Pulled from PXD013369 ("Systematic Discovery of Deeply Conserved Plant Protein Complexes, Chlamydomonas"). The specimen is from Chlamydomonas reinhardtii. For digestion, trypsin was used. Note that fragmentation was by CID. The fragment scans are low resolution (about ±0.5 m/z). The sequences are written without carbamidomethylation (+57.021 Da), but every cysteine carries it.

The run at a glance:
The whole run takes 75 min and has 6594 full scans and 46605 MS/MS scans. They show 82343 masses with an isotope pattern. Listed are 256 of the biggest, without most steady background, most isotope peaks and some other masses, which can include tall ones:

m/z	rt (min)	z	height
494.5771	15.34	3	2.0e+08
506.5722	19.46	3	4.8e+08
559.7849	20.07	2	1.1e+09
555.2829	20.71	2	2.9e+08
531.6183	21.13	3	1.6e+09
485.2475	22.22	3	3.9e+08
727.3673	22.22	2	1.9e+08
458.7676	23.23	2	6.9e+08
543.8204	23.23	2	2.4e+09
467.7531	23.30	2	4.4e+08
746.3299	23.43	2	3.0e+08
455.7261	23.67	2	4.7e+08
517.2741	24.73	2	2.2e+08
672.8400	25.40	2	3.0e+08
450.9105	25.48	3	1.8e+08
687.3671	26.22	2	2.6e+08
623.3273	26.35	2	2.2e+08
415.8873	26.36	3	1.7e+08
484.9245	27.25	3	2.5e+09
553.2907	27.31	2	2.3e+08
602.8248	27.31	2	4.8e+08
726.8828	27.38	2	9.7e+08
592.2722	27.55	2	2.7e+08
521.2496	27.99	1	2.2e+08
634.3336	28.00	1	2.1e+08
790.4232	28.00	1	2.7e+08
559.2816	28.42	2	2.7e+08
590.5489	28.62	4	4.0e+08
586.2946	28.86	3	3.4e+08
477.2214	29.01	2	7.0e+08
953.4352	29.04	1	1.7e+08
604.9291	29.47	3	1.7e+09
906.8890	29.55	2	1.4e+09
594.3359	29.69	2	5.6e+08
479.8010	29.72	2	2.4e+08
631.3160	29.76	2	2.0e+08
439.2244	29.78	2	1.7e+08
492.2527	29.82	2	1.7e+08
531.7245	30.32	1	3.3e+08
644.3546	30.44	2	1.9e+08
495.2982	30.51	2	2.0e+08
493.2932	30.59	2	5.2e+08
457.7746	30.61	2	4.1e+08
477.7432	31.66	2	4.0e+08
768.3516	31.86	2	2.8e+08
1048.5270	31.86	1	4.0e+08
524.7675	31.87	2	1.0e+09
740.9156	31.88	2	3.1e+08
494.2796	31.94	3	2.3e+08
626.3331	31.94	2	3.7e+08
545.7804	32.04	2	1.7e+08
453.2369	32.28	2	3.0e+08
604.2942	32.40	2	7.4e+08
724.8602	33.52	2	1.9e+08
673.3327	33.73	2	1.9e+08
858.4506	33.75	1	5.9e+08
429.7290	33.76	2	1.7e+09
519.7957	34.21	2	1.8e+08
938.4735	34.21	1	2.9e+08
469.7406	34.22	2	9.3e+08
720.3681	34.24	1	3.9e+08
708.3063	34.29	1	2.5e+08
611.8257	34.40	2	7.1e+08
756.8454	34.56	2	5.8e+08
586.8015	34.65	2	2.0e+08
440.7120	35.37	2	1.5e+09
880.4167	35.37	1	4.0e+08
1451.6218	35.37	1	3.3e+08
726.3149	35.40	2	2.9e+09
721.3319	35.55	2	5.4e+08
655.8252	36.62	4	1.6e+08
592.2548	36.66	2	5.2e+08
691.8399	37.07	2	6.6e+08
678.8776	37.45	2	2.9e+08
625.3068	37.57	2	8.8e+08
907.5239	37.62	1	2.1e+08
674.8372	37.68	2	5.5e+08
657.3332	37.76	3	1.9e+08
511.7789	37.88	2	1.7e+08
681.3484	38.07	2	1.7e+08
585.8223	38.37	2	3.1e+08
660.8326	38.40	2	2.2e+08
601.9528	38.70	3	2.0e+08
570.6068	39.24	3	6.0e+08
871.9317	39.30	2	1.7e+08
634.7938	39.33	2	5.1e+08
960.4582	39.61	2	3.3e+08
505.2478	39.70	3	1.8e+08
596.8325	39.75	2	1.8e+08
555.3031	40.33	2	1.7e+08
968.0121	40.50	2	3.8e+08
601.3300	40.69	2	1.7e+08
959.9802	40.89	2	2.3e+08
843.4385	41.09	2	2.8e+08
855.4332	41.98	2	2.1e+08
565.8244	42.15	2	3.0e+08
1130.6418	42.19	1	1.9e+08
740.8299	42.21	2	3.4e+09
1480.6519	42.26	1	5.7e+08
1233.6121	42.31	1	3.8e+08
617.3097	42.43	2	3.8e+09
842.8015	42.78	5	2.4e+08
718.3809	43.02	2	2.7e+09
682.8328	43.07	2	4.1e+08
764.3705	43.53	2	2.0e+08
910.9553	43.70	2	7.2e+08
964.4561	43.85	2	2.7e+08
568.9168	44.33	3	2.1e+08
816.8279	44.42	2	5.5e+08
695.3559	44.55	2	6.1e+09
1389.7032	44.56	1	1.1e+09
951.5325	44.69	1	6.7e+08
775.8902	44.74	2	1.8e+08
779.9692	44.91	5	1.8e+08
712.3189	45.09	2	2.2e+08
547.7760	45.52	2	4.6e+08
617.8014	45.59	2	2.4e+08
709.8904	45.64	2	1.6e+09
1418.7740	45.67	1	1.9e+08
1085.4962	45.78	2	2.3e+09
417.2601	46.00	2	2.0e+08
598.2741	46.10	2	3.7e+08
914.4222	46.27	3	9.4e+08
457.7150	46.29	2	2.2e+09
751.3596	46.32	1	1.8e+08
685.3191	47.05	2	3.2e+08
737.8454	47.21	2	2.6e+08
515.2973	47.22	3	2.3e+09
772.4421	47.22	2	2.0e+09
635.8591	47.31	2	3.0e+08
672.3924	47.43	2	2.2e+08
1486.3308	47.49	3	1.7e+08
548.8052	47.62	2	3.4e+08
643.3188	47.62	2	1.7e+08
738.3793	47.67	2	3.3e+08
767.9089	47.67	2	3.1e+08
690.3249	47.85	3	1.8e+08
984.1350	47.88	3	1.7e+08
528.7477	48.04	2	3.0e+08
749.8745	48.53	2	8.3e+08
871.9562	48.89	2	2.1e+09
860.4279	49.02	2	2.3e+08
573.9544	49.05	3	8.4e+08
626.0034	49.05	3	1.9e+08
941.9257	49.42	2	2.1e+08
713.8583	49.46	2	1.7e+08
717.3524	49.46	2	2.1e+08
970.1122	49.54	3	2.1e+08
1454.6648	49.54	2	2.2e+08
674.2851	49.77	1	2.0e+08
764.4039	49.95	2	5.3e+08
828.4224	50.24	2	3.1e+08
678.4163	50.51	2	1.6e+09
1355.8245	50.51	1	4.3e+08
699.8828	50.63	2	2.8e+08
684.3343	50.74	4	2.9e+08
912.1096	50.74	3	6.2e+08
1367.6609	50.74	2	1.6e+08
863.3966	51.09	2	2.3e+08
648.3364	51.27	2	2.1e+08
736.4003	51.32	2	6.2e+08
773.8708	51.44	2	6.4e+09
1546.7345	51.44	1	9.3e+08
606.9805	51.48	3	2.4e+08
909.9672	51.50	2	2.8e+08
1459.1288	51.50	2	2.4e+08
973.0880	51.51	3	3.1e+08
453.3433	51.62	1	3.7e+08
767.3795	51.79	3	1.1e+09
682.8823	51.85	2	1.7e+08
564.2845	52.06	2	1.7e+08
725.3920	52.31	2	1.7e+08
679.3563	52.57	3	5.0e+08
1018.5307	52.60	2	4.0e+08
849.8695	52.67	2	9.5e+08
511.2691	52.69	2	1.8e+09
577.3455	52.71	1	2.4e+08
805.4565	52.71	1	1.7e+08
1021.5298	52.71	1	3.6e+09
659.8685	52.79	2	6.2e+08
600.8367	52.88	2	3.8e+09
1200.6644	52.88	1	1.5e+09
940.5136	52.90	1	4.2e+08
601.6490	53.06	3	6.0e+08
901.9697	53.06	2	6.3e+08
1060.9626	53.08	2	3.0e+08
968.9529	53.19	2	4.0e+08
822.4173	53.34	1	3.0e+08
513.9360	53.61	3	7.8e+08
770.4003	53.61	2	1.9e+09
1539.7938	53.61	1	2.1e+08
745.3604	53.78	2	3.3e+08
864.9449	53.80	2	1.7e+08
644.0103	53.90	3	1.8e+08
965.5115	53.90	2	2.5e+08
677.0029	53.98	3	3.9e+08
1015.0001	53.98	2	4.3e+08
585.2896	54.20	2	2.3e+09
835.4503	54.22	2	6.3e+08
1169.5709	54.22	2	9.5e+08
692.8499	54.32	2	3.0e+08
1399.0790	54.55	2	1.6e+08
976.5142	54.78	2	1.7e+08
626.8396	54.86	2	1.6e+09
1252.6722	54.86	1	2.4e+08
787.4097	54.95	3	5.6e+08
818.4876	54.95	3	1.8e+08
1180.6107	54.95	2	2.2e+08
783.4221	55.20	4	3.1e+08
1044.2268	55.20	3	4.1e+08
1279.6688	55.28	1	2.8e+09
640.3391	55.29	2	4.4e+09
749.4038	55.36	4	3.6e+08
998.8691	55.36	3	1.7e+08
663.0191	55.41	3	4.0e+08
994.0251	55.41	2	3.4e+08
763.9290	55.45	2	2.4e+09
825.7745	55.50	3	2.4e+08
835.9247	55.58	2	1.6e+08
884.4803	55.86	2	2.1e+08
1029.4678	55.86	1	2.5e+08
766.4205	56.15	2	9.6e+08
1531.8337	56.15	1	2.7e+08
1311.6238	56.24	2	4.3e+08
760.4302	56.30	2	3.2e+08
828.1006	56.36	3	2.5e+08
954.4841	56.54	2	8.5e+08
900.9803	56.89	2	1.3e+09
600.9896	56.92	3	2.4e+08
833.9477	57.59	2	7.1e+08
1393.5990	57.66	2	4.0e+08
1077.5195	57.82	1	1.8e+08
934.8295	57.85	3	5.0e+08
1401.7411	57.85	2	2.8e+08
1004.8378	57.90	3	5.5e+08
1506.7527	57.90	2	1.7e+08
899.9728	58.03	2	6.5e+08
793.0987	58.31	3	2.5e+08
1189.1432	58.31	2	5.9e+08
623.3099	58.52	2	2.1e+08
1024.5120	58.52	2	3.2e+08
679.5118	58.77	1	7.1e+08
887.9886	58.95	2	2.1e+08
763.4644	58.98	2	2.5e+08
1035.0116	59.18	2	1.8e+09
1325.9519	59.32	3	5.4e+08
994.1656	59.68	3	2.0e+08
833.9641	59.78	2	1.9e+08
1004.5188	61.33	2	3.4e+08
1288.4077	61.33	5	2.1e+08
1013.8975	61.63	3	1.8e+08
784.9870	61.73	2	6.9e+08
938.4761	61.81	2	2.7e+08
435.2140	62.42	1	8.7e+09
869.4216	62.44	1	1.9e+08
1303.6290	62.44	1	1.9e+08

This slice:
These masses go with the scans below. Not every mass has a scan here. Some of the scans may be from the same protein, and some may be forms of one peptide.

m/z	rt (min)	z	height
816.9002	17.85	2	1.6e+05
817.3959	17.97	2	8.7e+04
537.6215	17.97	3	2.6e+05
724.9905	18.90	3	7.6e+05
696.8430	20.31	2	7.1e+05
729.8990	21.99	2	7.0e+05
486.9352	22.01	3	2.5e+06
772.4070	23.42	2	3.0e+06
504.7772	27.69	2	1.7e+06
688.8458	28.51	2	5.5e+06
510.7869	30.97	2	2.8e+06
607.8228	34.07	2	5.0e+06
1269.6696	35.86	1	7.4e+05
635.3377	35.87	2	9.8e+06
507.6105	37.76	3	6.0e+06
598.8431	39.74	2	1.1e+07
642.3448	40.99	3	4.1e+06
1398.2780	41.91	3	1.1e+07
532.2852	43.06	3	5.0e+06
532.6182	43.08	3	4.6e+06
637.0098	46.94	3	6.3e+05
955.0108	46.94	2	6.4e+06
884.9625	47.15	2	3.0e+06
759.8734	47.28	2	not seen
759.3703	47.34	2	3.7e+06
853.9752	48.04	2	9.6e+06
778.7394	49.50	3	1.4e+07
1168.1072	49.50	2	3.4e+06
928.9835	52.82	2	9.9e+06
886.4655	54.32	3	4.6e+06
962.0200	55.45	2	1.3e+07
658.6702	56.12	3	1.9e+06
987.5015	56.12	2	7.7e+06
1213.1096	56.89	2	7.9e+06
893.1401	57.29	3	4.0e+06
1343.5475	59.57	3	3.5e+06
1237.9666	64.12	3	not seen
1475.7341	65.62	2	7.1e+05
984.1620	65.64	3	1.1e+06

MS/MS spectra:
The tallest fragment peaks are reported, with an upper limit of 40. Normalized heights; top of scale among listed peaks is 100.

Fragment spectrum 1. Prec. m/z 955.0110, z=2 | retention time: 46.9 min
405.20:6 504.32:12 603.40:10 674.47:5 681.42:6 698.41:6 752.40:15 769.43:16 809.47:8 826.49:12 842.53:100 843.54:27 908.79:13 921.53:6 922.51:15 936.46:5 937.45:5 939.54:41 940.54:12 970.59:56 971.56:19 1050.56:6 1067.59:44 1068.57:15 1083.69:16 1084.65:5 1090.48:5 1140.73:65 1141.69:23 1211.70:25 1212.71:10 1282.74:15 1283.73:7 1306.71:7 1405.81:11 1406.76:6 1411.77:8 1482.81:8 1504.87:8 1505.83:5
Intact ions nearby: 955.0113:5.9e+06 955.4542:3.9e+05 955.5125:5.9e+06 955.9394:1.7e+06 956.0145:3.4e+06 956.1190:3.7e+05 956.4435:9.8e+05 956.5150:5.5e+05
Annotated peaks: y3 +TER (405.20); y4 +V (504.32); y5 +V (603.40); y6 +A (674.47); y8 +PA (842.53); y9 +Q (970.59); y10 +L (1083.69); y11 +G (1140.73); y12 +A (1211.70); y13 +A (1282.74); y14 +E (1411.77); y15 +A (1482.81); b7 (698.41); b8 +A (769.43); b9 +G (826.49); b10 +L (939.54); b11 +Q (1067.59); b14 +PAA (1306.71); b15 +V (1405.81); b16 +V (1504.87); b7-NH3 (681.42); b8-NH3 (752.40); b9-NH3 (809.47); b10-H2O (921.53); b10-NH3 (922.51); b11-NH3 (1050.56); y8 13C (843.54); b10 13C (940.54); y9 13C (971.56); b11 13C (1068.57); y10 13C (1084.65); y11 13C (1141.69); y12 13C (1212.71); y13 13C (1283.73); b15 13C (1406.76); b16 13C (1505.83)
Candidates:
* NALQAEAAGLQPAAVVTER, probability 0.99
Protein: Uncharacterized protein (CHLRE_12g522000v5, A0A2K3D457)

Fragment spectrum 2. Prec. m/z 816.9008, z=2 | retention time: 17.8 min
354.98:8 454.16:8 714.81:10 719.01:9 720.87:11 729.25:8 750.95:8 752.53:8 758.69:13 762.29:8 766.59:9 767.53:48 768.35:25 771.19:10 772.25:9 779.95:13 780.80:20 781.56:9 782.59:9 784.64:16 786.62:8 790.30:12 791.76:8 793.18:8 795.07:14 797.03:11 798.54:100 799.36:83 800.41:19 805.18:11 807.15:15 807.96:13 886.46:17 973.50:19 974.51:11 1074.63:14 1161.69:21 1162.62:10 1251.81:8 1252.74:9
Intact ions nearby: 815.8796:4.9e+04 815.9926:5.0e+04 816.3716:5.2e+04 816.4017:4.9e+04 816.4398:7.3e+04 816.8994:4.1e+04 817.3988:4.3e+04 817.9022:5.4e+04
Annotated peaks: y10 (886.46); y11 +S (973.50); y12 +T (1074.63); y13 +S (1161.69); b7-H2O (454.16); b10-H2O (729.25); y11 13C (974.51); y13 13C (1162.62)
Candidates:
* GASGAGASTSSPAAATAAAR, probability 0.90
Protein: TatD related DNase (CHLRE_10g429601v5, A0A2K3D9S7)

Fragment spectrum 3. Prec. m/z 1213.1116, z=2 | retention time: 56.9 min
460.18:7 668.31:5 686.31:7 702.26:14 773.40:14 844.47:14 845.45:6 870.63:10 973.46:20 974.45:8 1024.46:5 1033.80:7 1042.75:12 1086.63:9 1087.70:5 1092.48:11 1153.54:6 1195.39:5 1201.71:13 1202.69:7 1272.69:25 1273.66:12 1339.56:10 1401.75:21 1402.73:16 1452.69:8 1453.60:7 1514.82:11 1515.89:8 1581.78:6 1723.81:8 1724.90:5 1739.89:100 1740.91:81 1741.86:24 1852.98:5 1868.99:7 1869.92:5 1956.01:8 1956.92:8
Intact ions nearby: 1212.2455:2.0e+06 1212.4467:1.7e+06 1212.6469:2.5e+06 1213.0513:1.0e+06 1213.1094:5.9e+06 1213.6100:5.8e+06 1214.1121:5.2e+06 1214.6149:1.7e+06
Annotated peaks: y4 (460.18); y6 +EI (702.26); y7 +A (773.40); y8 +A (844.47); y9 +E (973.46); y10 +I (1086.63); y11 +D (1201.71); y12 +A (1272.69); y13 +E (1401.75); y14 +L (1514.82); y16 +PQ (1739.89); y16++ (870.63); y17 +E (1868.99); y18 +S (1956.01); y19++ +Q (1042.75); y20++ +V (1092.48); b6 (686.31); b9 +PQL (1024.46); b10 +E (1153.54); b12 +AD (1339.56); b13 +I (1452.69); b14 +E (1581.78); b16 +AA (1723.81); b17 +E (1852.98); b6-H2O (668.31); y8 13C (845.45); y9 13C (974.45); y10 13C (1087.70); y11 13C (1202.69); y12 13C (1273.66); y13 13C (1402.73); b13 13C (1453.60); y14 13C (1515.89); b16 13C (1724.90); y16 13C (1740.91); y17 13C (1869.92); y18 13C (1956.92)
Candidates:
* ELVQSEPQLEADIEAAEIDVAR, probability 0.99
Protein: Uncharacterized protein (CHLRE_12g522000v5, A0A2K3D457)

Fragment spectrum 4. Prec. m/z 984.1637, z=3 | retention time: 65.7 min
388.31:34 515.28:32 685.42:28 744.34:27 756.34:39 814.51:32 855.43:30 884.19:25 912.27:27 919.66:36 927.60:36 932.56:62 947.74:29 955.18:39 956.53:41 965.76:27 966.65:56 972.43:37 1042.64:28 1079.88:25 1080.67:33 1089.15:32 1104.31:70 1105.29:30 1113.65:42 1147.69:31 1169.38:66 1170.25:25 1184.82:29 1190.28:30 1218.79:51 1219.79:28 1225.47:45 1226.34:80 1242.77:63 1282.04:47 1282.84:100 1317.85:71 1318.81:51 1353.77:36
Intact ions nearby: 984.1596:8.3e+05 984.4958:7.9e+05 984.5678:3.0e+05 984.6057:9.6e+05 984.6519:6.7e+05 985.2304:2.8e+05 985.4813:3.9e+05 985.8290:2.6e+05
Annotated peaks: y4 (388.31); y7 +ALL (685.42); y8 +E (814.51); y9 +L (927.60); y10 +D (1042.64); y11 +A (1113.65); y12 +A (1184.82); y19++ (956.53); y22++ +PPT (1104.31); y23++ +S (1147.69); y26++ +AAQ (1282.84); b8 (744.34); b18++ (884.19); b19++ +A (919.66); b20++ +A (955.18); b24++ (1169.38); b25++ +L (1225.47); b26++ +L (1282.04); b27++ +A (1317.85); y19-H2O++ (947.74)
Candidates:
* GEEAAAQSPPTDDLAEALAADLEALLAAAR, probability 0.90
Protein: Uncharacterized protein (CHLRE_12g545550v5, A0A2K3D6J3)

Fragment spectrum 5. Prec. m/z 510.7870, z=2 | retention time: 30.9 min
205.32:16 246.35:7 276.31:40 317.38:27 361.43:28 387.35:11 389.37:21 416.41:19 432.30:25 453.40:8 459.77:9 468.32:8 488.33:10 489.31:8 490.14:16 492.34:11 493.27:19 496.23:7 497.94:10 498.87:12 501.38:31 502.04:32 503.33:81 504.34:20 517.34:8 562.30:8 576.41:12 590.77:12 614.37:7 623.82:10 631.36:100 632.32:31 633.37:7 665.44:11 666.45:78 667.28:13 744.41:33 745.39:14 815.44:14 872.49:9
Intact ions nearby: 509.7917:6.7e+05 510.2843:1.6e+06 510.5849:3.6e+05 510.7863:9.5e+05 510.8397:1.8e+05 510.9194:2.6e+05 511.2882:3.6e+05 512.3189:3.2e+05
Annotated peaks: y2 +AR (246.35); y3 +A (317.38); y4 +V (416.41); y5 +S (503.33); y6 +Q (631.36); y7 +L (744.41); y8 +A (815.44); y9 +G (872.49); b2 +FG (205.32); b3 +A (276.31); b4 +L (389.37); b5 +Q (517.34); y6-NH3 (614.37); a4 (361.43); precursor-H2O++ (501.38); y5 13C (504.34); y6 13C (632.32); y7 13C (745.39)
Candidates:
* FGALQSVAAR as its M+1 isotope, probability 0.99
Protein: Uncharacterized protein (CHLRE_12g522000v5, A0A2K3D457)

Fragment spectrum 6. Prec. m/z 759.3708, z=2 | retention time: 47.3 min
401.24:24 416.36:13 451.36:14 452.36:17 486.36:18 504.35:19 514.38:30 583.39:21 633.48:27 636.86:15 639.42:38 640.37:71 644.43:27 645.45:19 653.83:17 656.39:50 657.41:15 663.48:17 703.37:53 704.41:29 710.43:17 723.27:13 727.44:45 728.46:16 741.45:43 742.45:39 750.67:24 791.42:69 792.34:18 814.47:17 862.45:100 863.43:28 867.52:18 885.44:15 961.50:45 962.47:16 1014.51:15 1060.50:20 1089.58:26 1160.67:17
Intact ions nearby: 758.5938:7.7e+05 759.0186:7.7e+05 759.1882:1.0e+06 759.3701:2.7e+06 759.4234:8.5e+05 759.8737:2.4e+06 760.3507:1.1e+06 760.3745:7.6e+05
Annotated peaks: y4 (504.35); y5 +E (633.48); y6 +A (704.41); y7 +S (791.42); y8 +A (862.45); y9 +V (961.50); y10 +Q (1089.58); y11 +A (1160.67); b6 (656.39); b7 +A (727.44); b8 +S (814.47); b9 +A (885.44); b10 +E (1014.51); y4-H2O (486.36); b6-NH3 (639.42); b7-NH3 (710.43); b9-H2O (867.52); a4 (401.24); precursor-H2O++ (750.67); b6 13C (657.41); b7 13C (728.46); y7 13C (792.34); y8 13C (863.43); y9 13C (962.47)
Candidates:
* DIEAQVASAEDLEK, probability 0.99
Protein: Uncharacterized protein (CHLRE_12g522000v5, A0A2K3D457)

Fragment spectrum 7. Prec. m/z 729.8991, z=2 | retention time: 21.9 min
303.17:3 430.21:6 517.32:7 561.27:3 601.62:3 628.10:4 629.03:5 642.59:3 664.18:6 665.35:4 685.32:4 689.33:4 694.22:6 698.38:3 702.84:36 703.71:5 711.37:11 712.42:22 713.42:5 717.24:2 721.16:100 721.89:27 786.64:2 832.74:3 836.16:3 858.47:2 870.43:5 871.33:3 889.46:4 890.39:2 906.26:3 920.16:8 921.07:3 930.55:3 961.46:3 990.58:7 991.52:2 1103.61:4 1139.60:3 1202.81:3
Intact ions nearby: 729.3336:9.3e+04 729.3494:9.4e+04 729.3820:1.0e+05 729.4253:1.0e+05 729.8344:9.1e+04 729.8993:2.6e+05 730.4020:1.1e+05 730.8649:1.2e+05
Annotated peaks: y2 +QR (303.17); y4 +EE (561.27); y5 +K (689.33); y7 +SL (889.46); y8 +T (990.58); y9 +L (1103.61); y10 +V (1202.81); b10-NH3 (1139.60); precursor-H2O++ (721.16); y7 13C (890.39); y8 13C (991.52)
Candidates:
* QQVLTSLKEEQR, probability 0.99
Protein: Uncharacterized protein (CHLRE_12g522000v5, A0A2K3D457)

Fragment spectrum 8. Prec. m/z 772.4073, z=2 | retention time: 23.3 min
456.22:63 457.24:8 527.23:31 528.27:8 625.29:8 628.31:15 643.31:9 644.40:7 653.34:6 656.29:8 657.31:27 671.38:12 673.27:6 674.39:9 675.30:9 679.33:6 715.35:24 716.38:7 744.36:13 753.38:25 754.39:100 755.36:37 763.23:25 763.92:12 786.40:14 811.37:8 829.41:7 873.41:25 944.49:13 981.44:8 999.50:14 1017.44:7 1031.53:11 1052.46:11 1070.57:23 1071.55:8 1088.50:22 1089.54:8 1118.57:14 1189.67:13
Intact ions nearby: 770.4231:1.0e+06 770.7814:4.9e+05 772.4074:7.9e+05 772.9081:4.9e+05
Annotated peaks: y4 (456.22); y5 +A (527.23); y6 +T (628.31); y7 +S (715.35); y8 +A (786.40); y9 +S (873.41); y10 +A (944.49); y11 +S (1031.53); y12 +S (1118.57); y13 +A (1189.67); b8 (671.38); b10 +SA (829.41); b12 +ST (1017.44); b13 +A (1088.50); b8-H2O (653.34); b10-H2O (811.37); b12-H2O (999.50); b13-H2O (1070.57); a8 (643.31); precursor-H2O++ (763.23); y4 13C (457.24); y5 13C (528.27); y7 13C (716.38); b13-H2O 13C (1071.55); b13 13C (1089.54)
Candidates:
* LAAVASSASASTAPSPR, probability 0.99
Protein: Uncharacterized protein (CHLRE_12g522000v5, A0A2K3D457)

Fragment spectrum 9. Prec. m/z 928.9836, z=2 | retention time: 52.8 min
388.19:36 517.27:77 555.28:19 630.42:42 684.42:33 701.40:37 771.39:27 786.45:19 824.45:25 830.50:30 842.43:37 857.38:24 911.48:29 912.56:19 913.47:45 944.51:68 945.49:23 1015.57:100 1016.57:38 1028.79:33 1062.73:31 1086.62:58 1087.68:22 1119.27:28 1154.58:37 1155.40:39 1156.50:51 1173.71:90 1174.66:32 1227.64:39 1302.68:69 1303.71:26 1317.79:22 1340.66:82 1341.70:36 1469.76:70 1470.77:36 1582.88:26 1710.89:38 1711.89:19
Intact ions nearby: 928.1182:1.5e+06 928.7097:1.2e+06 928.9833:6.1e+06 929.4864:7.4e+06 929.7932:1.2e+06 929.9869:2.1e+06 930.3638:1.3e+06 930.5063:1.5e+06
Annotated peaks: y3 +LQK (388.19); y4 +E (517.27); y5 +L (630.42); y6 +A (701.40); y7 +E (830.50); y8 +N (944.51); y9 +A (1015.57); y10 +A (1086.62); y11 +S (1173.71); y12 +E (1302.68); b6 (555.28); b7 +E (684.42); b8 +S (771.39); b9 +A (842.43); b10 +A (913.47); b12 +NE (1156.50); b13 +A (1227.64); b14 +L (1340.66); b15 +E (1469.76); b16 +L (1582.88); b17 +Q (1710.89); b9-H2O (824.45); y8 13C (945.49); y9 13C (1016.57); y10 13C (1087.68); y11 13C (1174.66); y12 13C (1303.71); b14 13C (1341.70); b15 13C (1470.77); b17 13C (1711.89)
Candidates:
* AEVAALESAANEALELQK, probability 0.99
Protein: Uncharacterized protein (CHLRE_12g522000v5, A0A2K3D457)

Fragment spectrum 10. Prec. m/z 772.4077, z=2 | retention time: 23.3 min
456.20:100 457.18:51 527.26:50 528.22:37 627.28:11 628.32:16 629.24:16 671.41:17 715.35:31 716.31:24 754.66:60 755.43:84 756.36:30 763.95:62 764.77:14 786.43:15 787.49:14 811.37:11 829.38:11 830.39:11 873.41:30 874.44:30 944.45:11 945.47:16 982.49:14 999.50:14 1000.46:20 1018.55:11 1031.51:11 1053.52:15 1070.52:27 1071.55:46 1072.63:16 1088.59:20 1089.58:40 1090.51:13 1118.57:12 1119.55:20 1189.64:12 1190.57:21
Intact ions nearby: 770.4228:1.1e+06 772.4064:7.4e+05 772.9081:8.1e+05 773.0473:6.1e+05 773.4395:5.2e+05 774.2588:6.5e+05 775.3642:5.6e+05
The same precursor as scan 8 and at about the same time. Shared peaks include that scan's y6, y7, y8, y9, y10, y11, y12 and y13.
Annotated peaks: y4 (456.20); y5 +A (527.26); y6 +T (628.32); y7 +S (715.35); y8 +A (786.43); y9 +S (873.41); y10 +A (944.45); y11 +S (1031.51); y12 +S (1118.57); y13 +A (1189.64); b8 (671.41); b10 +SA (829.38); b13 +STA (1088.59); b10-H2O (811.37); b12-H2O (999.50); b13-H2O (1070.52)
Candidates:
* LAAVASSASASTAPSPR, probability 0.99
Protein: Uncharacterized protein (CHLRE_12g522000v5, A0A2K3D457)

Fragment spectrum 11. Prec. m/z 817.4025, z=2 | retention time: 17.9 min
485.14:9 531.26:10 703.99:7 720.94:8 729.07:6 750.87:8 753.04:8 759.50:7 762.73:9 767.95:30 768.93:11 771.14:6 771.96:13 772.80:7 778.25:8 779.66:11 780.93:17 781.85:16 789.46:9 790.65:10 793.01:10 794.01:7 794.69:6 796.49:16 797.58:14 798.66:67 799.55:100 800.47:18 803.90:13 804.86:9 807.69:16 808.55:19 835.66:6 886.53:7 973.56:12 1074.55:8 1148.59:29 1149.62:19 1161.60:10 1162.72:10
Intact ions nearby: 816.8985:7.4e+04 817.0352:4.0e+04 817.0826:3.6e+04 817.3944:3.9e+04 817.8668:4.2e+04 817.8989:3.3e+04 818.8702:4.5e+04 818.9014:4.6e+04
Annotated peaks: y9 (799.55); y10 +S (886.53); y11 +S (973.56); y12 +T (1074.55); y13 +S (1161.60); y18++ (753.04); a8 (531.26); y9 13C (800.47)
Candidates:
* GASGAGASTSSPAAATAAAR as its M+1 isotope, probability 0.90
Protein: TatD related DNase (CHLRE_10g429601v5, A0A2K3D9S7)

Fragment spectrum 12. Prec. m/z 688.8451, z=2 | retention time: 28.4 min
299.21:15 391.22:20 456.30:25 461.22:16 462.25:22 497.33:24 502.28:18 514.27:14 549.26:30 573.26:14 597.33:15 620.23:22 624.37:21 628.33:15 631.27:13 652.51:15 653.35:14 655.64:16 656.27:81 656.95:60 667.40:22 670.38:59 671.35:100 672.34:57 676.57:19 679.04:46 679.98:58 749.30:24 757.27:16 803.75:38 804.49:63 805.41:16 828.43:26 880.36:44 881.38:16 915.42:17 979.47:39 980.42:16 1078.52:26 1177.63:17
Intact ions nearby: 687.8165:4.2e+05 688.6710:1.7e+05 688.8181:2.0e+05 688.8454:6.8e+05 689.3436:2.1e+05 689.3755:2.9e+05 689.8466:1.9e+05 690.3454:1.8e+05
Annotated peaks: y3 +SER (391.22); y4 +A (462.25); y5 +S (549.26); y6 +A (620.23); y7 +E (749.30); y8 +M (880.36); y9 +V (979.47); y10 +V (1078.52); y11 +V (1177.63); b3 +AQV (299.21); b5 +VV (497.33); b6 +M (628.33); b7 +E (757.27); b8 +A (828.43); b9 +S (915.42); precursor-H2O++ (679.98); y8 13C (881.38); y9 13C (980.42)
Candidates:
* AQVVVMEASASER, probability 0.99
Protein: Uncharacterized protein (CHLRE_12g522000v5, A0A2K3D457)

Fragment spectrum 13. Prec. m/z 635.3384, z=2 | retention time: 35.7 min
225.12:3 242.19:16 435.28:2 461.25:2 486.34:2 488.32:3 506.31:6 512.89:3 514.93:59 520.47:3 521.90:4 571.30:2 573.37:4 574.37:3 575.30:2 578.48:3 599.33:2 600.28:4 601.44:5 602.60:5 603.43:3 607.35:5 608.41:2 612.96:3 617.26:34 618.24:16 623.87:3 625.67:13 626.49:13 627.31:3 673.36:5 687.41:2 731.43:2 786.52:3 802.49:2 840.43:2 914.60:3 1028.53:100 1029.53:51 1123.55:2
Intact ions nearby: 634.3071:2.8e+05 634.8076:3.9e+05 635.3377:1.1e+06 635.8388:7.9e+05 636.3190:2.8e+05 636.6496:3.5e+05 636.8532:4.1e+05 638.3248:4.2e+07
Annotated peaks: y7 (731.43); y8 +A (802.49); y10 +PE (1028.53); y10++ (514.93); b2 +LQ (242.19); b11 (1123.55); y9-NH3 (914.60); b2-NH3 (225.12); y10 13C (1029.53)
Candidates:
* LQPEAEAAEALK, probability 0.99
Protein: Uncharacterized protein (CHLRE_12g522000v5, A0A2K3D457)

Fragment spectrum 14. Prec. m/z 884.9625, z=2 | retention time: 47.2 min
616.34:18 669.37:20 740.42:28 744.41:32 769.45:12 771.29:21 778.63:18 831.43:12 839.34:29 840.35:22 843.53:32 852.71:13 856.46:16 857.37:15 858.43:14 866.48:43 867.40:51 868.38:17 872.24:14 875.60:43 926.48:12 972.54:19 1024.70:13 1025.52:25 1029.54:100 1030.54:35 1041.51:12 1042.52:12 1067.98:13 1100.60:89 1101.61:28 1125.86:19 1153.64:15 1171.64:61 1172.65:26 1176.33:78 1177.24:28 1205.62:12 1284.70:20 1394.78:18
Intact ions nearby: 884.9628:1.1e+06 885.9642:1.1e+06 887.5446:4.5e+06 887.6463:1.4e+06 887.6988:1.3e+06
Annotated peaks: y5 (616.34); y6 +Q (744.41); y7 +V (843.53); y8 +E (972.54); y9 +G (1029.54); y10 +A (1100.60); y11 +A (1171.64); y12 +L (1284.70); b7 (669.37); b8 +A (740.42); b10 +GE (926.48); b11 +V (1025.52); b12 +Q (1153.64); b14 +QL (1394.78); a9 (769.45); precursor-H2O++ (875.60); y9 13C (1030.54); y10 13C (1101.61); y11 13C (1172.65)
Candidates:
* VEGAQLAAGEVQQLEAR, probability 0.99
Protein: Uncharacterized protein (CHLRE_12g522000v5, A0A2K3D457)

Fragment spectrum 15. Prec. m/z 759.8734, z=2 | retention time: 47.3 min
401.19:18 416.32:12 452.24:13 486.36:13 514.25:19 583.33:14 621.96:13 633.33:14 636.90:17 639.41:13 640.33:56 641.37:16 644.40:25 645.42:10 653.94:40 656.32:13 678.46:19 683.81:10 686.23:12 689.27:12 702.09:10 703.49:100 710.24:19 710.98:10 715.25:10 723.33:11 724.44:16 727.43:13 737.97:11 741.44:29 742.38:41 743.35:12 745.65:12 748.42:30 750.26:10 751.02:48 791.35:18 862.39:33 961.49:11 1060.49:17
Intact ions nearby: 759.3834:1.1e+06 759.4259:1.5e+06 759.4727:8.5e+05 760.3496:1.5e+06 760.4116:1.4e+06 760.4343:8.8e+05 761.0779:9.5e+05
Annotated peaks: y5 (633.33); y7 +SA (791.35); y8 +A (862.39); y9 +V (961.49); y13++ (702.09); b6 (656.32); b7 +A (727.43); b7-NH3 (710.24); a4 (401.19); precursor-H2O++ (750.26)
Candidates:
* DIEAQVASAEDLEK as its M+1 isotope, probability 0.85
* none of these, probability 0.15
Protein: Uncharacterized protein (CHLRE_12g522000v5, A0A2K3D457)

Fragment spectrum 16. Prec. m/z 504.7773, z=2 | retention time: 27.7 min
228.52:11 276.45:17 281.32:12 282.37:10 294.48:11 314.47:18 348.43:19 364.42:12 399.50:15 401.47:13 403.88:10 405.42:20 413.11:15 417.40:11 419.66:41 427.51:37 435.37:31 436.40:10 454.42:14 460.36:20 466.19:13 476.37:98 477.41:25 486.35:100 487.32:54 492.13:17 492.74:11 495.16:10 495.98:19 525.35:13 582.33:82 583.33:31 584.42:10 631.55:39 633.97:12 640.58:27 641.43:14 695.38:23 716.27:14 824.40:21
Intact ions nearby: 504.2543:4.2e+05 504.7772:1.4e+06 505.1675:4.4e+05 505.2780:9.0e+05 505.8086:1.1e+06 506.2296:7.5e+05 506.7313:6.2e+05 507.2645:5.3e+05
Annotated peaks: y4 (454.42); y5 +A (525.35); y6 +G (582.33); y7 +L (695.38); y7++ (348.43); y8 +E (824.40); y8++ (413.11); b3 +LAE (314.47); b4 +L (427.51); a4 (399.50); precursor-H2O++ (495.98); y6 13C (583.33)
Candidates:
* LAELGAQVAH, probability 0.99
Protein: Uncharacterized protein (CHLRE_12g522000v5, A0A2K3D457)

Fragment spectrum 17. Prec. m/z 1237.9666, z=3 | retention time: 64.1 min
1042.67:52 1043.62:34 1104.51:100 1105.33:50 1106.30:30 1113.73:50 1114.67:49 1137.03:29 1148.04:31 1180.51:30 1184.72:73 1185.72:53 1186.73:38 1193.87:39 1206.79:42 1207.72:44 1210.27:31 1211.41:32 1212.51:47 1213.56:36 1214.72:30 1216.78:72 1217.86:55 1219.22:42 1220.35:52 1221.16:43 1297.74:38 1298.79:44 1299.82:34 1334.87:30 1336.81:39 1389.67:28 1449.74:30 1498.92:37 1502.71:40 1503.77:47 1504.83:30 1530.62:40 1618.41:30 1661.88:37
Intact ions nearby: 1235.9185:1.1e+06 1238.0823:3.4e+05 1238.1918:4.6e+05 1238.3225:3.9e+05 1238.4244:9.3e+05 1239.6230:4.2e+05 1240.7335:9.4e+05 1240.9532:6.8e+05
Annotated peaks: y10 (1042.67); y11 +A (1113.73); y12 +A (1184.72); y13 +L (1297.74); y22++ (1104.51); y23++ +S (1148.04); b12 (1216.78); b15 +AQS (1502.71); b24++ (1206.79); b26++ +LA (1298.79); y10 13C (1043.62); y12 13C (1185.72); b12 13C (1217.86)
Candidates:
* ALYEGPKGEEAAAQSPPTDDLAEALAADLEALLAAAR as its M+3 isotope, probability 0.90
Protein: Uncharacterized protein (CHLRE_12g545550v5, A0A2K3D6J3)

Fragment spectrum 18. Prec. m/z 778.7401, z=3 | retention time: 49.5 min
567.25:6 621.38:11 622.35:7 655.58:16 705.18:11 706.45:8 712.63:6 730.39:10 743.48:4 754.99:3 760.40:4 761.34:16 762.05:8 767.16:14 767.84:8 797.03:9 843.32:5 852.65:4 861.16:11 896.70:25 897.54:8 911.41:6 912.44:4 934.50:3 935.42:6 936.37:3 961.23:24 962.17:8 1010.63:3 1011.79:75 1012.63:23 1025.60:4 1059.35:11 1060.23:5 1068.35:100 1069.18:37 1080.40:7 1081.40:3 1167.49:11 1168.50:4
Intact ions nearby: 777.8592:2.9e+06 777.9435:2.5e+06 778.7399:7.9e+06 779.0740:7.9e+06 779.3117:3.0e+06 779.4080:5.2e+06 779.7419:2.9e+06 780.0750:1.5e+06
Annotated peaks: y12++ (655.58); y13++ +V (705.18); y14++ +L (761.34); y15++ +A (797.03); y16++ +Q (861.16); y17++ +A (896.70); y18++ +E (961.23); y19++ +T (1011.79); y20++ +L (1068.35); b10 (1025.60)
Candidates:
* AQLTEAQALVAQHDELAAELGR, probability 0.90
Protein: Uncharacterized protein (CHLRE_12g522000v5, A0A2K3D457)

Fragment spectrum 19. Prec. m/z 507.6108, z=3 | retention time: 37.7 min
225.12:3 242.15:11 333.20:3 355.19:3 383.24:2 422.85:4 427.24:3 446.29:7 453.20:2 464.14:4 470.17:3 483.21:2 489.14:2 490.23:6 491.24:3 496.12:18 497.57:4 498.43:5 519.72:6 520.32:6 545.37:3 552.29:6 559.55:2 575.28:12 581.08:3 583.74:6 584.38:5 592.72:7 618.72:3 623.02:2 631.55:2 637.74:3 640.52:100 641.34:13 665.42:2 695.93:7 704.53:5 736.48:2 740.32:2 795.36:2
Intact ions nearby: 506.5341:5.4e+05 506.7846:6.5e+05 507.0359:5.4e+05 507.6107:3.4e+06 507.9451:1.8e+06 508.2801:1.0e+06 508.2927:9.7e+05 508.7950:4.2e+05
Annotated peaks: y3 +HAR (383.24); y4 +L (496.12); y6 +DE (740.32); y9++ +GQL (519.72); y10++ +Q (583.74); y11++ +L (640.52); y12++ +Q (704.53); b2 +LQ (242.15); b3 +L (355.19); b4 +Q (483.21); b2-NH3 (225.12); y10-NH3++ or y10-H2O++ (575.28)
Candidates:
* LQLQGQLDELHAR, probability 0.99
Protein: Uncharacterized protein (CHLRE_12g522000v5, A0A2K3D457)

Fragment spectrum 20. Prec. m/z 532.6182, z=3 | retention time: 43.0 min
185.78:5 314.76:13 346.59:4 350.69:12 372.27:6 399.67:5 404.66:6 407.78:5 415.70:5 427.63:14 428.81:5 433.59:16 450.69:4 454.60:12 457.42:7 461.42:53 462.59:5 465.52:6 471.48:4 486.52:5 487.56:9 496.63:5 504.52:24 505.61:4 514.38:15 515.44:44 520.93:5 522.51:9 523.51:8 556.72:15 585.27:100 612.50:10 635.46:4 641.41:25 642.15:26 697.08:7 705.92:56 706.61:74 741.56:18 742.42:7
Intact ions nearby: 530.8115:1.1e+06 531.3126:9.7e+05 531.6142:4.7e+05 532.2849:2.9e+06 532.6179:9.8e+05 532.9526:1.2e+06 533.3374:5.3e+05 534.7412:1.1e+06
Annotated peaks: y9++ (520.93); y10++ +A (556.72); y11++ +G (585.27); y12++ +L (641.41); y13++ +E (705.92); y14++ +A (741.56); b9++ (427.63)
Candidates:
* LAELGAQVAHMAEVR as its M+1 isotope, probability 0.99
Protein: Uncharacterized protein (CHLRE_12g522000v5, A0A2K3D457)

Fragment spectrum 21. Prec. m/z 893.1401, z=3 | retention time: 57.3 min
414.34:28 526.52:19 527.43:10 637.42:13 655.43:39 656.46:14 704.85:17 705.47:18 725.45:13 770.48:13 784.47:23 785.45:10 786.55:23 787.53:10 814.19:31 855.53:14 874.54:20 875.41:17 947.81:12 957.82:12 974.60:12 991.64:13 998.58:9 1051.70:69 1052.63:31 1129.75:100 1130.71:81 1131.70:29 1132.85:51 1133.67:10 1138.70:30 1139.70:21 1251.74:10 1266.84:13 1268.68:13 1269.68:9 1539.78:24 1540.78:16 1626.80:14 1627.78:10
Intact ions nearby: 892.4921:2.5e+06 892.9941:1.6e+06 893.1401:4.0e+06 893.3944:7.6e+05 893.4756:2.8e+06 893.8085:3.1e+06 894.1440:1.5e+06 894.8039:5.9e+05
Annotated peaks: y4 (414.34); y5 +L (527.43); y6 +Q (655.43); y7 +E (784.47); y8 +A (855.53); y10 +PV (1051.70); y10++ (526.52); y11 +S (1138.70); y12 +L (1251.74); y14++ +SA (705.47); b13 (1268.68); b16 +SAL (1539.78); b16++ (770.48); b17 +S (1626.80); b17++ (814.19); b23++ (1132.85); y6-H2O (637.42); y17-H2O++ (874.54); b15-H2O++ (704.85); y18++ or b20++ (947.81); y6 13C (656.46); y7 13C (785.45); y10 13C (1052.63); b13 13C (1269.68); b16 13C (1540.78); b17 13C (1627.78)
Candidates:
* ADAAAAEALQEQVSALSPVAEQLPGLK, probability 0.90
Protein: Uncharacterized protein (CHLRE_12g522000v5, A0A2K3D457)

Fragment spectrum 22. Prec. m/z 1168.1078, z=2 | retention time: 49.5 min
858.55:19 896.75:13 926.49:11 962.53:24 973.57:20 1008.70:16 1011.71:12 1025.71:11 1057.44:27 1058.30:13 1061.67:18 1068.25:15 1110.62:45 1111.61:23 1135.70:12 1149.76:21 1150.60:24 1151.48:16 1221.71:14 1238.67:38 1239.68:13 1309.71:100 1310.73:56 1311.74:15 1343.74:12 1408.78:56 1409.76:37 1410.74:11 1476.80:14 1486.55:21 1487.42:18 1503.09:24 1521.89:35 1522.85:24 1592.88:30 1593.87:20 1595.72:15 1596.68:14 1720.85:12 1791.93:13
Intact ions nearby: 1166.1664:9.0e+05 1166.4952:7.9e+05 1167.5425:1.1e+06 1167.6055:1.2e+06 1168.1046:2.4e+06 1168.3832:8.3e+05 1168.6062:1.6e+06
Annotated peaks: y8 (858.55); y9 +D (973.57); y10 +H (1110.62); y11 +Q (1238.67); y12 +A (1309.71); y13 +V (1408.78); y14 +L (1521.89); y15 +A (1592.88); y16 +Q (1720.85); y17 +A (1791.93); y17++ (896.75); y19++ +TE (1011.71); y20++ +L (1068.25); b9 (926.49); b10 +V (1025.71); b14 (1476.80); y11-NH3 (1221.71); b10-NH3 (1008.70); b13-H2O (1343.74); y10 13C (1111.61); y11 13C (1239.68); y12 13C (1310.73); y13 13C (1409.76); y14 13C (1522.85); y15 13C (1593.87)
Candidates:
* AQLTEAQALVAQHDELAAELGR as its M+1 isotope, probability 0.99
Protein: Uncharacterized protein (CHLRE_12g522000v5, A0A2K3D457)

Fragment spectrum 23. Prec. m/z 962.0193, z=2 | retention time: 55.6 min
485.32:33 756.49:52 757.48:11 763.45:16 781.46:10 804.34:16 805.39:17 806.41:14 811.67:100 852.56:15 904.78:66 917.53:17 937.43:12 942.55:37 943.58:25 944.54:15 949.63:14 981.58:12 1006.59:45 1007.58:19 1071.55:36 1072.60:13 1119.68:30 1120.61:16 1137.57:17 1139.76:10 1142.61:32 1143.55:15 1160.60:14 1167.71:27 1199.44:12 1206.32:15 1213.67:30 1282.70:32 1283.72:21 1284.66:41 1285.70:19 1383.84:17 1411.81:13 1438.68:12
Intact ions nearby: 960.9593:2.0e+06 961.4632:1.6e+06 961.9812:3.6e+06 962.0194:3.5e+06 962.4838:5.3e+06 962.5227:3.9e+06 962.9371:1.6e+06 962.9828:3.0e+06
Annotated peaks: y6 (756.49); y7 +W (942.55); y8 +E (1071.55); y9 +A (1142.61); y10 +A (1213.67); y11 +A (1284.66); y12 +V (1383.84); b8 (781.46); b9 +A (852.56); b10 +E (981.58); b11 +W (1167.71); b8-H2O (763.45); y6 13C (757.48); y7 13C (943.58); y8 13C (1072.60); y9 13C (1143.55); y11 13C (1285.70)
Candidates:
* LGQLQVAAAEWPELELR, probability 0.90
Protein: Uncharacterized protein (CHLRE_12g522000v5, A0A2K3D457)

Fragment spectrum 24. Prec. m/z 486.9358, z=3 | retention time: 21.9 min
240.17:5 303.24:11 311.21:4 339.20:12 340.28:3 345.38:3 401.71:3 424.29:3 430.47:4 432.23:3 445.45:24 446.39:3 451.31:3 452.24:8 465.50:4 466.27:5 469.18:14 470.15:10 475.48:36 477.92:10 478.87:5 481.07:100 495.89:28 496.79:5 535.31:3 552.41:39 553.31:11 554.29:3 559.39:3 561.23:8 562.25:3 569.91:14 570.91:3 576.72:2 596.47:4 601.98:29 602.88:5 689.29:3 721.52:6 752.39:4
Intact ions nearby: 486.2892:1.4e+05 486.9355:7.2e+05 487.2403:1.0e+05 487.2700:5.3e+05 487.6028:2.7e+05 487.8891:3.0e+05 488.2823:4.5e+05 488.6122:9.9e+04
The same neutral mass as scan 7, at another charge and at about the same time. The peaks in common include scan 7's y2, y4 and y5.
Annotated peaks: y2 +QR (303.24); y3 +E (432.23); y4 +E (561.23); y5 +K (689.29); y7++ +SL (445.45); y8++ +T (495.89); y9++ +L (552.41); y10++ +V (601.98); b4 (469.18); b3-NH3 (339.20); b4-H2O (451.31); b4-NH3 (452.24); b7-H2O (752.39); b10-H2O++ (569.91); precursor-H2O+++ (481.07); y4 13C (562.25)
Candidates:
* QQVLTSLKEEQR, probability 0.99
Protein: Uncharacterized protein (CHLRE_12g522000v5, A0A2K3D457)

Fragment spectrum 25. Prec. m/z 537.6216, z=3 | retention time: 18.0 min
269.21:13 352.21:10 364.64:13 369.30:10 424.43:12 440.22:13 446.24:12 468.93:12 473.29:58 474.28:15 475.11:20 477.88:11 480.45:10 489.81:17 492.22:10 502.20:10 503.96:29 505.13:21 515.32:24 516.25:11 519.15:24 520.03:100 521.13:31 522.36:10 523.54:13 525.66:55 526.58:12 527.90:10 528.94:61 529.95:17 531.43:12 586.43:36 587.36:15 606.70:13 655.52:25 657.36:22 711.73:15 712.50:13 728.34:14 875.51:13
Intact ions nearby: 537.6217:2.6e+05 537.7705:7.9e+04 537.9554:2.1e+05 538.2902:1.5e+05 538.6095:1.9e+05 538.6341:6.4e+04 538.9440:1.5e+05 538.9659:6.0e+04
Annotated peaks: y4 (515.32); y5 +A (586.43); y6 +A (657.36); y7 +A (728.34); y7++ (364.64); y12++ (655.52); y13+++ +L (475.11); b9++ (477.88); b12++ +AAD (606.70); y4 13C (516.25); y5 13C (587.36)
Candidates:
* STLHTETLAAADRPK, probability 0.99
Protein: protein-tyrosine-phosphatase (CHLRE_02g105400v5, A0A2K3E2J4)

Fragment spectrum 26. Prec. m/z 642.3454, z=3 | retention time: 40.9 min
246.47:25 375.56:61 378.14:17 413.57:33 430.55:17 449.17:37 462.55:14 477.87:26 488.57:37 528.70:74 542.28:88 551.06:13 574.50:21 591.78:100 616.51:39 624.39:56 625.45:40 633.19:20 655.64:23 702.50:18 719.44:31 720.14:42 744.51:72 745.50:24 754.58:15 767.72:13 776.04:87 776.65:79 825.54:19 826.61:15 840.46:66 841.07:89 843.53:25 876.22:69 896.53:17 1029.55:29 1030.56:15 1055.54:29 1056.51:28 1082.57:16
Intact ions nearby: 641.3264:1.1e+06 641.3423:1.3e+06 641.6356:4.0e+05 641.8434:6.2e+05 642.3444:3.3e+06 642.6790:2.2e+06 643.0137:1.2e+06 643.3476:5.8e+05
Against scan 14, this peptide measures about 156.10 Da heavier. The peaks in common include scan 14's y5, y6, y7 and y9. Moved by the same mass: scan 14's b7 to 825.54 (b8 here), b8 to 896.53 (b9 here), b10 to 1082.57 (b11 here).
Annotated peaks: y2 +AR (246.47); y3 +E (375.56); y4 +L (488.57); y5 +Q (616.51); y6 +Q (744.51); y7 +V (843.53); y9 +GE (1029.55); y10++ +A (551.06); b7 (754.58); b7++ (378.14); b8 +A (825.54); b8++ (413.57); b9 +A (896.53); b9++ (449.17); b11 +GE (1082.57); b12++ +V (591.78); b13++ +Q (655.64); b14++ +Q (719.44); b15++ +L (776.04); b16++ +E (840.46); b17++ +A (876.22); y6 13C (745.50); y9 13C (1030.56)
Candidates:
* RVEGAQLAAGEVQQLEAR, probability 0.99
Protein: Uncharacterized protein (CHLRE_12g522000v5, A0A2K3D457)

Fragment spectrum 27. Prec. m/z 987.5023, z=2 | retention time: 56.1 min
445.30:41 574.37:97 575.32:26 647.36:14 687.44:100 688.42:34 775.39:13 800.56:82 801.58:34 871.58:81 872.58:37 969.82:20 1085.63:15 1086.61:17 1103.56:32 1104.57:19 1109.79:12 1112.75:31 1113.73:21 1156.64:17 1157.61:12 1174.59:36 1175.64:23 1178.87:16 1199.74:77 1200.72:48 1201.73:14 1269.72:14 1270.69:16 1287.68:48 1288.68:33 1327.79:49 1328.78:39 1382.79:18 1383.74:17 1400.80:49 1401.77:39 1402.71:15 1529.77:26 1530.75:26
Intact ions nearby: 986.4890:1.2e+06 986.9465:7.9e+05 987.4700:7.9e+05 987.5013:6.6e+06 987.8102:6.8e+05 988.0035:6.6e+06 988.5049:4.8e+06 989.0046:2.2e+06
Annotated peaks: y4 (445.30); y5 +E (574.37); y6 +L (687.44); y7 +L (800.56); y8 +A (871.58); y10 +QL (1112.75); y11 +S (1199.74); y12 +Q (1327.79); b6 (647.36); b7 +Q (775.39); b10 +SQL (1103.56); b11 +A (1174.59); b12 +L (1287.68); b13 +L (1400.80); b14 +E (1529.77); b10-H2O (1085.63); b10-NH3 (1086.61); b11-H2O (1156.64); b12-H2O (1269.72); b12-NH3 (1270.69); b13-H2O (1382.79); y5 13C (575.32); y6 13C (688.42); y7 13C (801.58); y8 13C (872.58); b10 13C (1104.57); y10 13C (1113.73); b11 13C (1175.64); y11 13C (1200.72); b12 13C (1288.68); y12 13C (1328.78); b13 13C (1401.77); b14 13C (1530.75)
Candidates:
* GMEESLQSQLALLEAQAR, probability 0.90
Protein: Uncharacterized protein (CHLRE_12g522000v5, A0A2K3D457)

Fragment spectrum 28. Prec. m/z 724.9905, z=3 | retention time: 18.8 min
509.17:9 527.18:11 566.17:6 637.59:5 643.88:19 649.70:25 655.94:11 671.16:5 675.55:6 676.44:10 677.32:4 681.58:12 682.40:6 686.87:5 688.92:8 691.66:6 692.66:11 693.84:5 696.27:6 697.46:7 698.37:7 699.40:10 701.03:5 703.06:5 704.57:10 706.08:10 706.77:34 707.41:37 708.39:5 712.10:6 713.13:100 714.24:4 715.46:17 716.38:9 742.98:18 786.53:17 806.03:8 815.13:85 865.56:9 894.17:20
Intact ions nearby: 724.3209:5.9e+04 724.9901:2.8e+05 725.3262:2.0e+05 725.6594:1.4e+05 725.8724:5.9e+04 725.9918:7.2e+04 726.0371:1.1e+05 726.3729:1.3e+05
Annotated peaks: y14++ (655.94); y15++ +S (699.40); y17++ +SS (786.53); y18++ +G (815.13); y19++ +T (865.56); y20++ +G (894.17); b5-H2O (527.18); b16++ or y16++ (742.98)
Candidates:
* EPCGTGSSSGGAGLHEGVEGTAR, probability 0.90
Protein: Uncharacterized protein (CHLRE_12g545550v5, A0A2K3D6J3)

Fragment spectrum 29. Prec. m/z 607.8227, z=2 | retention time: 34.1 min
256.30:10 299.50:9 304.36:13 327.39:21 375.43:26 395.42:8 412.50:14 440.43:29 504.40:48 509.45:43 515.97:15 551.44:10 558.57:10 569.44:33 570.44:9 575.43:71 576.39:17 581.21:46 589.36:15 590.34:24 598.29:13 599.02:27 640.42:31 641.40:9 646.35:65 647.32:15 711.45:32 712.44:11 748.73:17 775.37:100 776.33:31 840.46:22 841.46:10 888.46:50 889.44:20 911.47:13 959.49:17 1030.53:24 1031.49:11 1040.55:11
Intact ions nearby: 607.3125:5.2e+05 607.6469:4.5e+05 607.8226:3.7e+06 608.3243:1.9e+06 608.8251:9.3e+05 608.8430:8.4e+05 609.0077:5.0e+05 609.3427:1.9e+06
Annotated peaks: y2 +ER (304.36); y4 +EA (504.40); y5 +A (575.43); y6 +A (646.35); y7 +E (775.37); y8 +L (888.46); y9 +A (959.49); y10 +A (1030.53); y10++ (515.97); b3 +LAA (256.30); b4 +A (327.39); b5 +L (440.43); b6 +E (569.44); b7 +A (640.42); b8 +A (711.45); b9 +E (840.46); b10 +A (911.47); b11 +E (1040.55); y11++ or b6-H2O (551.44); precursor-H2O++ (599.02); b6 13C (570.44); y5 13C (576.39); b7 13C (641.40); y6 13C (647.32); b8 13C (712.44); y7 13C (776.33); b9 13C (841.46); y8 13C (889.44); y10 13C (1031.49)
Candidates:
* LAAALEAAEAER, probability 0.99
Protein: Uncharacterized protein (CHLRE_12g522000v5, A0A2K3D457)

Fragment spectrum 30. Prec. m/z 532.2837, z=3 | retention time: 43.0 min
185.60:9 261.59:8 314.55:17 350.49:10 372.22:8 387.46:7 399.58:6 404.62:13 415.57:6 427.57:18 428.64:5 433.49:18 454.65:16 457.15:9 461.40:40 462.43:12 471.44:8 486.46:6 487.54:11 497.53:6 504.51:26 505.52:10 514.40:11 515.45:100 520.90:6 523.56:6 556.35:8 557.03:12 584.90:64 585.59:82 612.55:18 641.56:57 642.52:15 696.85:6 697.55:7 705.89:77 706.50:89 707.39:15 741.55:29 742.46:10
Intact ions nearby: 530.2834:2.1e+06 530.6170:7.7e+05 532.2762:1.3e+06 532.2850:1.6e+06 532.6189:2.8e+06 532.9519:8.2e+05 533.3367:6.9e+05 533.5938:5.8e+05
Against scan 16, the neutral mass is about 586.29 Da heavier. Shared peaks include that scan's b3. Moved by the same mass, divided by the ion's charge: scan 16's y7++ to 641.56 (y12++ here), y8++ to 705.89 (y13++ here).
Annotated peaks: y8++ (457.15); y9++ +Q (520.90); y11++ +GA (584.90); y12++ +L (641.56); y13++ +E (705.89); y14++ +A (741.55); b3 +LAE (314.55); b4 or b9++ (427.57)
Candidates:
* LAELGAQVAHMAEVR, probability 0.99
Protein: Uncharacterized protein (CHLRE_12g522000v5, A0A2K3D457)

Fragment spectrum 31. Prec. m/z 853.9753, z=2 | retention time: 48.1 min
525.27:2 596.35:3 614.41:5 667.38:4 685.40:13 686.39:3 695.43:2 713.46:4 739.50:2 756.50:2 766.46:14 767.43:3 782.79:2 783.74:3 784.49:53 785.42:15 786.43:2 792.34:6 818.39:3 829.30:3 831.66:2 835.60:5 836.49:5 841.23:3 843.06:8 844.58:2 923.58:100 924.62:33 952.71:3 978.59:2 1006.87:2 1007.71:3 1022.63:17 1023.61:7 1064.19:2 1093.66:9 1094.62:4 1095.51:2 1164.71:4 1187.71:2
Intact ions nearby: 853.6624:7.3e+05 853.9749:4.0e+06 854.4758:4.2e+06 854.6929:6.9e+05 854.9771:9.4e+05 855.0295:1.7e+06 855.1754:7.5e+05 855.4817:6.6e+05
Annotated peaks: y9 (923.58); y10 +V (1022.63); y11 +A (1093.66); y12 +A (1164.71); b7 (614.41); b8 +A (685.40); b9 +V (784.49); b11 +PP (978.59); b6-H2O (525.27); b7-H2O (596.35); b8-H2O (667.38); b9-H2O (766.46); b8 13C (686.39); b9-H2O 13C (767.43); b9 13C (785.42); y9 13C (924.62); y10 13C (1023.61); y11 13C (1094.62)
Candidates:
* ASELAAAAVPPAEVAALR, probability 0.90
Protein: Uncharacterized protein (CHLRE_12g522000v5, A0A2K3D457)

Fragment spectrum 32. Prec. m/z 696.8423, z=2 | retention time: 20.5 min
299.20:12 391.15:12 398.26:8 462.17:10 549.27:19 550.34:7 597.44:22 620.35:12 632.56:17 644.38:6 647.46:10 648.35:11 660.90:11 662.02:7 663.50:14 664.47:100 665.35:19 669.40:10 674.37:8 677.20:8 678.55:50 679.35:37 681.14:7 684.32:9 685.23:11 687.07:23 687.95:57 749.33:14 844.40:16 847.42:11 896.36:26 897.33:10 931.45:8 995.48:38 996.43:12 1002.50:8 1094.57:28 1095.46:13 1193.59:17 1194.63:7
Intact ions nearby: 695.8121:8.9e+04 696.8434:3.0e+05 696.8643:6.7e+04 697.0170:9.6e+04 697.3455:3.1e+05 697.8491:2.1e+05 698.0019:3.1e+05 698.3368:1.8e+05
Compared with scan 12, this peptide measures about 15.99 Da heavier. The peaks in common include that scan's b3, y3, y4, y5, y6 and y7. Moved by the same mass: that scan's b6 to 644.38, b8 to 844.40, b9 to 931.45, y8 to 896.36, y9 to 995.48.
Annotated peaks: y3 +SER (391.15); y4 +A (462.17); y5 +S (549.27); y6 +A (620.35); y7 +E (749.33); y8 +M[+15.9949] (896.36); y9 +V (995.48); y10 +V (1094.57); y11 +V (1193.59); y11++ (597.44); b3 +AQV (299.20); b4 +V (398.26); b6 +VM[+15.9949] (644.38); b8 +EA (844.40); b9 +S (931.45); b10 +A (1002.50); precursor-H2O++ (687.95); y5 13C (550.34); y8 13C (897.33); y9 13C (996.43); y10 13C (1095.46); y11 13C (1194.63)
Candidates:
* AQVVVM[+15.9949]EASASER, probability 0.99
Protein: Uncharacterized protein (CHLRE_12g522000v5, A0A2K3D457)

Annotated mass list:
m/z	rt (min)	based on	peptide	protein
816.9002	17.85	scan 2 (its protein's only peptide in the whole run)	GASGAGASTSSPAAATAAAR	TatD related DNase (A0A2K3D9S7) (rests on one peptide)
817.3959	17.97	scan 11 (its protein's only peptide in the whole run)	GASGAGASTSSPAAATAAAR as its M+1 isotope	TatD related DNase (A0A2K3D9S7) (rests on one peptide)
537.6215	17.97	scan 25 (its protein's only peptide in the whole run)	STLHTETLAAADRPK	protein-tyrosine-phosphatase (A0A2K3E2J4) (rests on one peptide)
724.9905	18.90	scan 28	EPCGTGSSSGGAGLHEGVEGTAR	Uncharacterized protein (A0A2K3D6J3)
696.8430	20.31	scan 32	AQVVVM[+15.9949]EASASER	Uncharacterized protein (A0A2K3D457)
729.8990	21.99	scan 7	QQVLTSLKEEQR	Uncharacterized protein (A0A2K3D457)
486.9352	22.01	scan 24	QQVLTSLKEEQR	Uncharacterized protein (A0A2K3D457)
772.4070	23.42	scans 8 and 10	LAAVASSASASTAPSPR	Uncharacterized protein (A0A2K3D457)
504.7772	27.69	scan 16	LAELGAQVAH	Uncharacterized protein (A0A2K3D457)
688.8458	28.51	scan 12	AQVVVMEASASER	Uncharacterized protein (A0A2K3D457)
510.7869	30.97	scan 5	FGALQSVAAR as its M+1 isotope	Uncharacterized protein (A0A2K3D457)
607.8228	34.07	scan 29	LAAALEAAEAER	Uncharacterized protein (A0A2K3D457)
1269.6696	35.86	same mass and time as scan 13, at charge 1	LQPEAEAAEALK	Uncharacterized protein (A0A2K3D457)
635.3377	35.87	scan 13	LQPEAEAAEALK	Uncharacterized protein (A0A2K3D457)
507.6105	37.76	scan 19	LQLQGQLDELHAR	Uncharacterized protein (A0A2K3D457)
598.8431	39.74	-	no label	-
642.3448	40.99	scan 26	RVEGAQLAAGEVQQLEAR	Uncharacterized protein (A0A2K3D457)
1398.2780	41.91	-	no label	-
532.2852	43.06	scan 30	LAELGAQVAHMAEVR	Uncharacterized protein (A0A2K3D457)
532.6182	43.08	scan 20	LAELGAQVAHMAEVR as its M+1 isotope	Uncharacterized protein (A0A2K3D457)
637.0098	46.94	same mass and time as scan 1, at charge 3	NALQAEAAGLQPAAVVTER	Uncharacterized protein (A0A2K3D457)
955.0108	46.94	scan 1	NALQAEAAGLQPAAVVTER	Uncharacterized protein (A0A2K3D457)
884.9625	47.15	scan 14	VEGAQLAAGEVQQLEAR	Uncharacterized protein (A0A2K3D457)
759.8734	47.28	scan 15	DIEAQVASAEDLEK as its M+1 isotope	Uncharacterized protein (A0A2K3D457)
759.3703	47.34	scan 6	DIEAQVASAEDLEK	Uncharacterized protein (A0A2K3D457)
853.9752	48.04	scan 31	ASELAAAAVPPAEVAALR	Uncharacterized protein (A0A2K3D457)
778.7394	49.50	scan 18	AQLTEAQALVAQHDELAAELGR	Uncharacterized protein (A0A2K3D457)
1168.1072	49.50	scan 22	AQLTEAQALVAQHDELAAELGR as its M+1 isotope	Uncharacterized protein (A0A2K3D457)
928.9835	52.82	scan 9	AEVAALESAANEALELQK	Uncharacterized protein (A0A2K3D457)
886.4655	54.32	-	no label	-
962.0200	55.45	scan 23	LGQLQVAAAEWPELELR	Uncharacterized protein (A0A2K3D457)
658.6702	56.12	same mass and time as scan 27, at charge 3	GMEESLQSQLALLEAQAR	Uncharacterized protein (A0A2K3D457)
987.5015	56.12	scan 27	GMEESLQSQLALLEAQAR	Uncharacterized protein (A0A2K3D457)
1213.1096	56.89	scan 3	ELVQSEPQLEADIEAAEIDVAR	Uncharacterized protein (A0A2K3D457)
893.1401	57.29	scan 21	ADAAAAEALQEQVSALSPVAEQLPGLK	Uncharacterized protein (A0A2K3D457)
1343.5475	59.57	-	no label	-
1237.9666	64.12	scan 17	ALYEGPKGEEAAAQSPPTDDLAEALAADLEALLAAAR as its M+3 isotope	Uncharacterized protein (A0A2K3D6J3)
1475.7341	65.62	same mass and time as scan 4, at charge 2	GEEAAAQSPPTDDLAEALAADLEALLAAAR	Uncharacterized protein (A0A2K3D6J3)
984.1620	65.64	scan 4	GEEAAAQSPPTDDLAEALAADLEALLAAAR	Uncharacterized protein (A0A2K3D6J3)

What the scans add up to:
- Scans 1, 3, 5, 6, 7, 8, 9, 10, 12, 13, 14, 15, 16, 18, 19, 20, 21, 22, 23, 24, 26, 27, 29, 30, 31 and 32: 20 peptides of Uncharacterized protein (CHLRE_12g522000v5, A0A2K3D457). These scans cover residues 239-250, 257-273, 314-325, 422-440, 450-476, 507-519, 529-556, 617-630, 852-887, 905-922, 985-996, 999-1015, 1031-1043, 1050-1086 and 1106-1127 of its 1679 residues.
- Scans 4, 17 and 28: 3 peptides of Uncharacterized protein (CHLRE_12g545550v5, A0A2K3D6J3). These scans cover residues 100-136 and 173-195 of its 395 residues.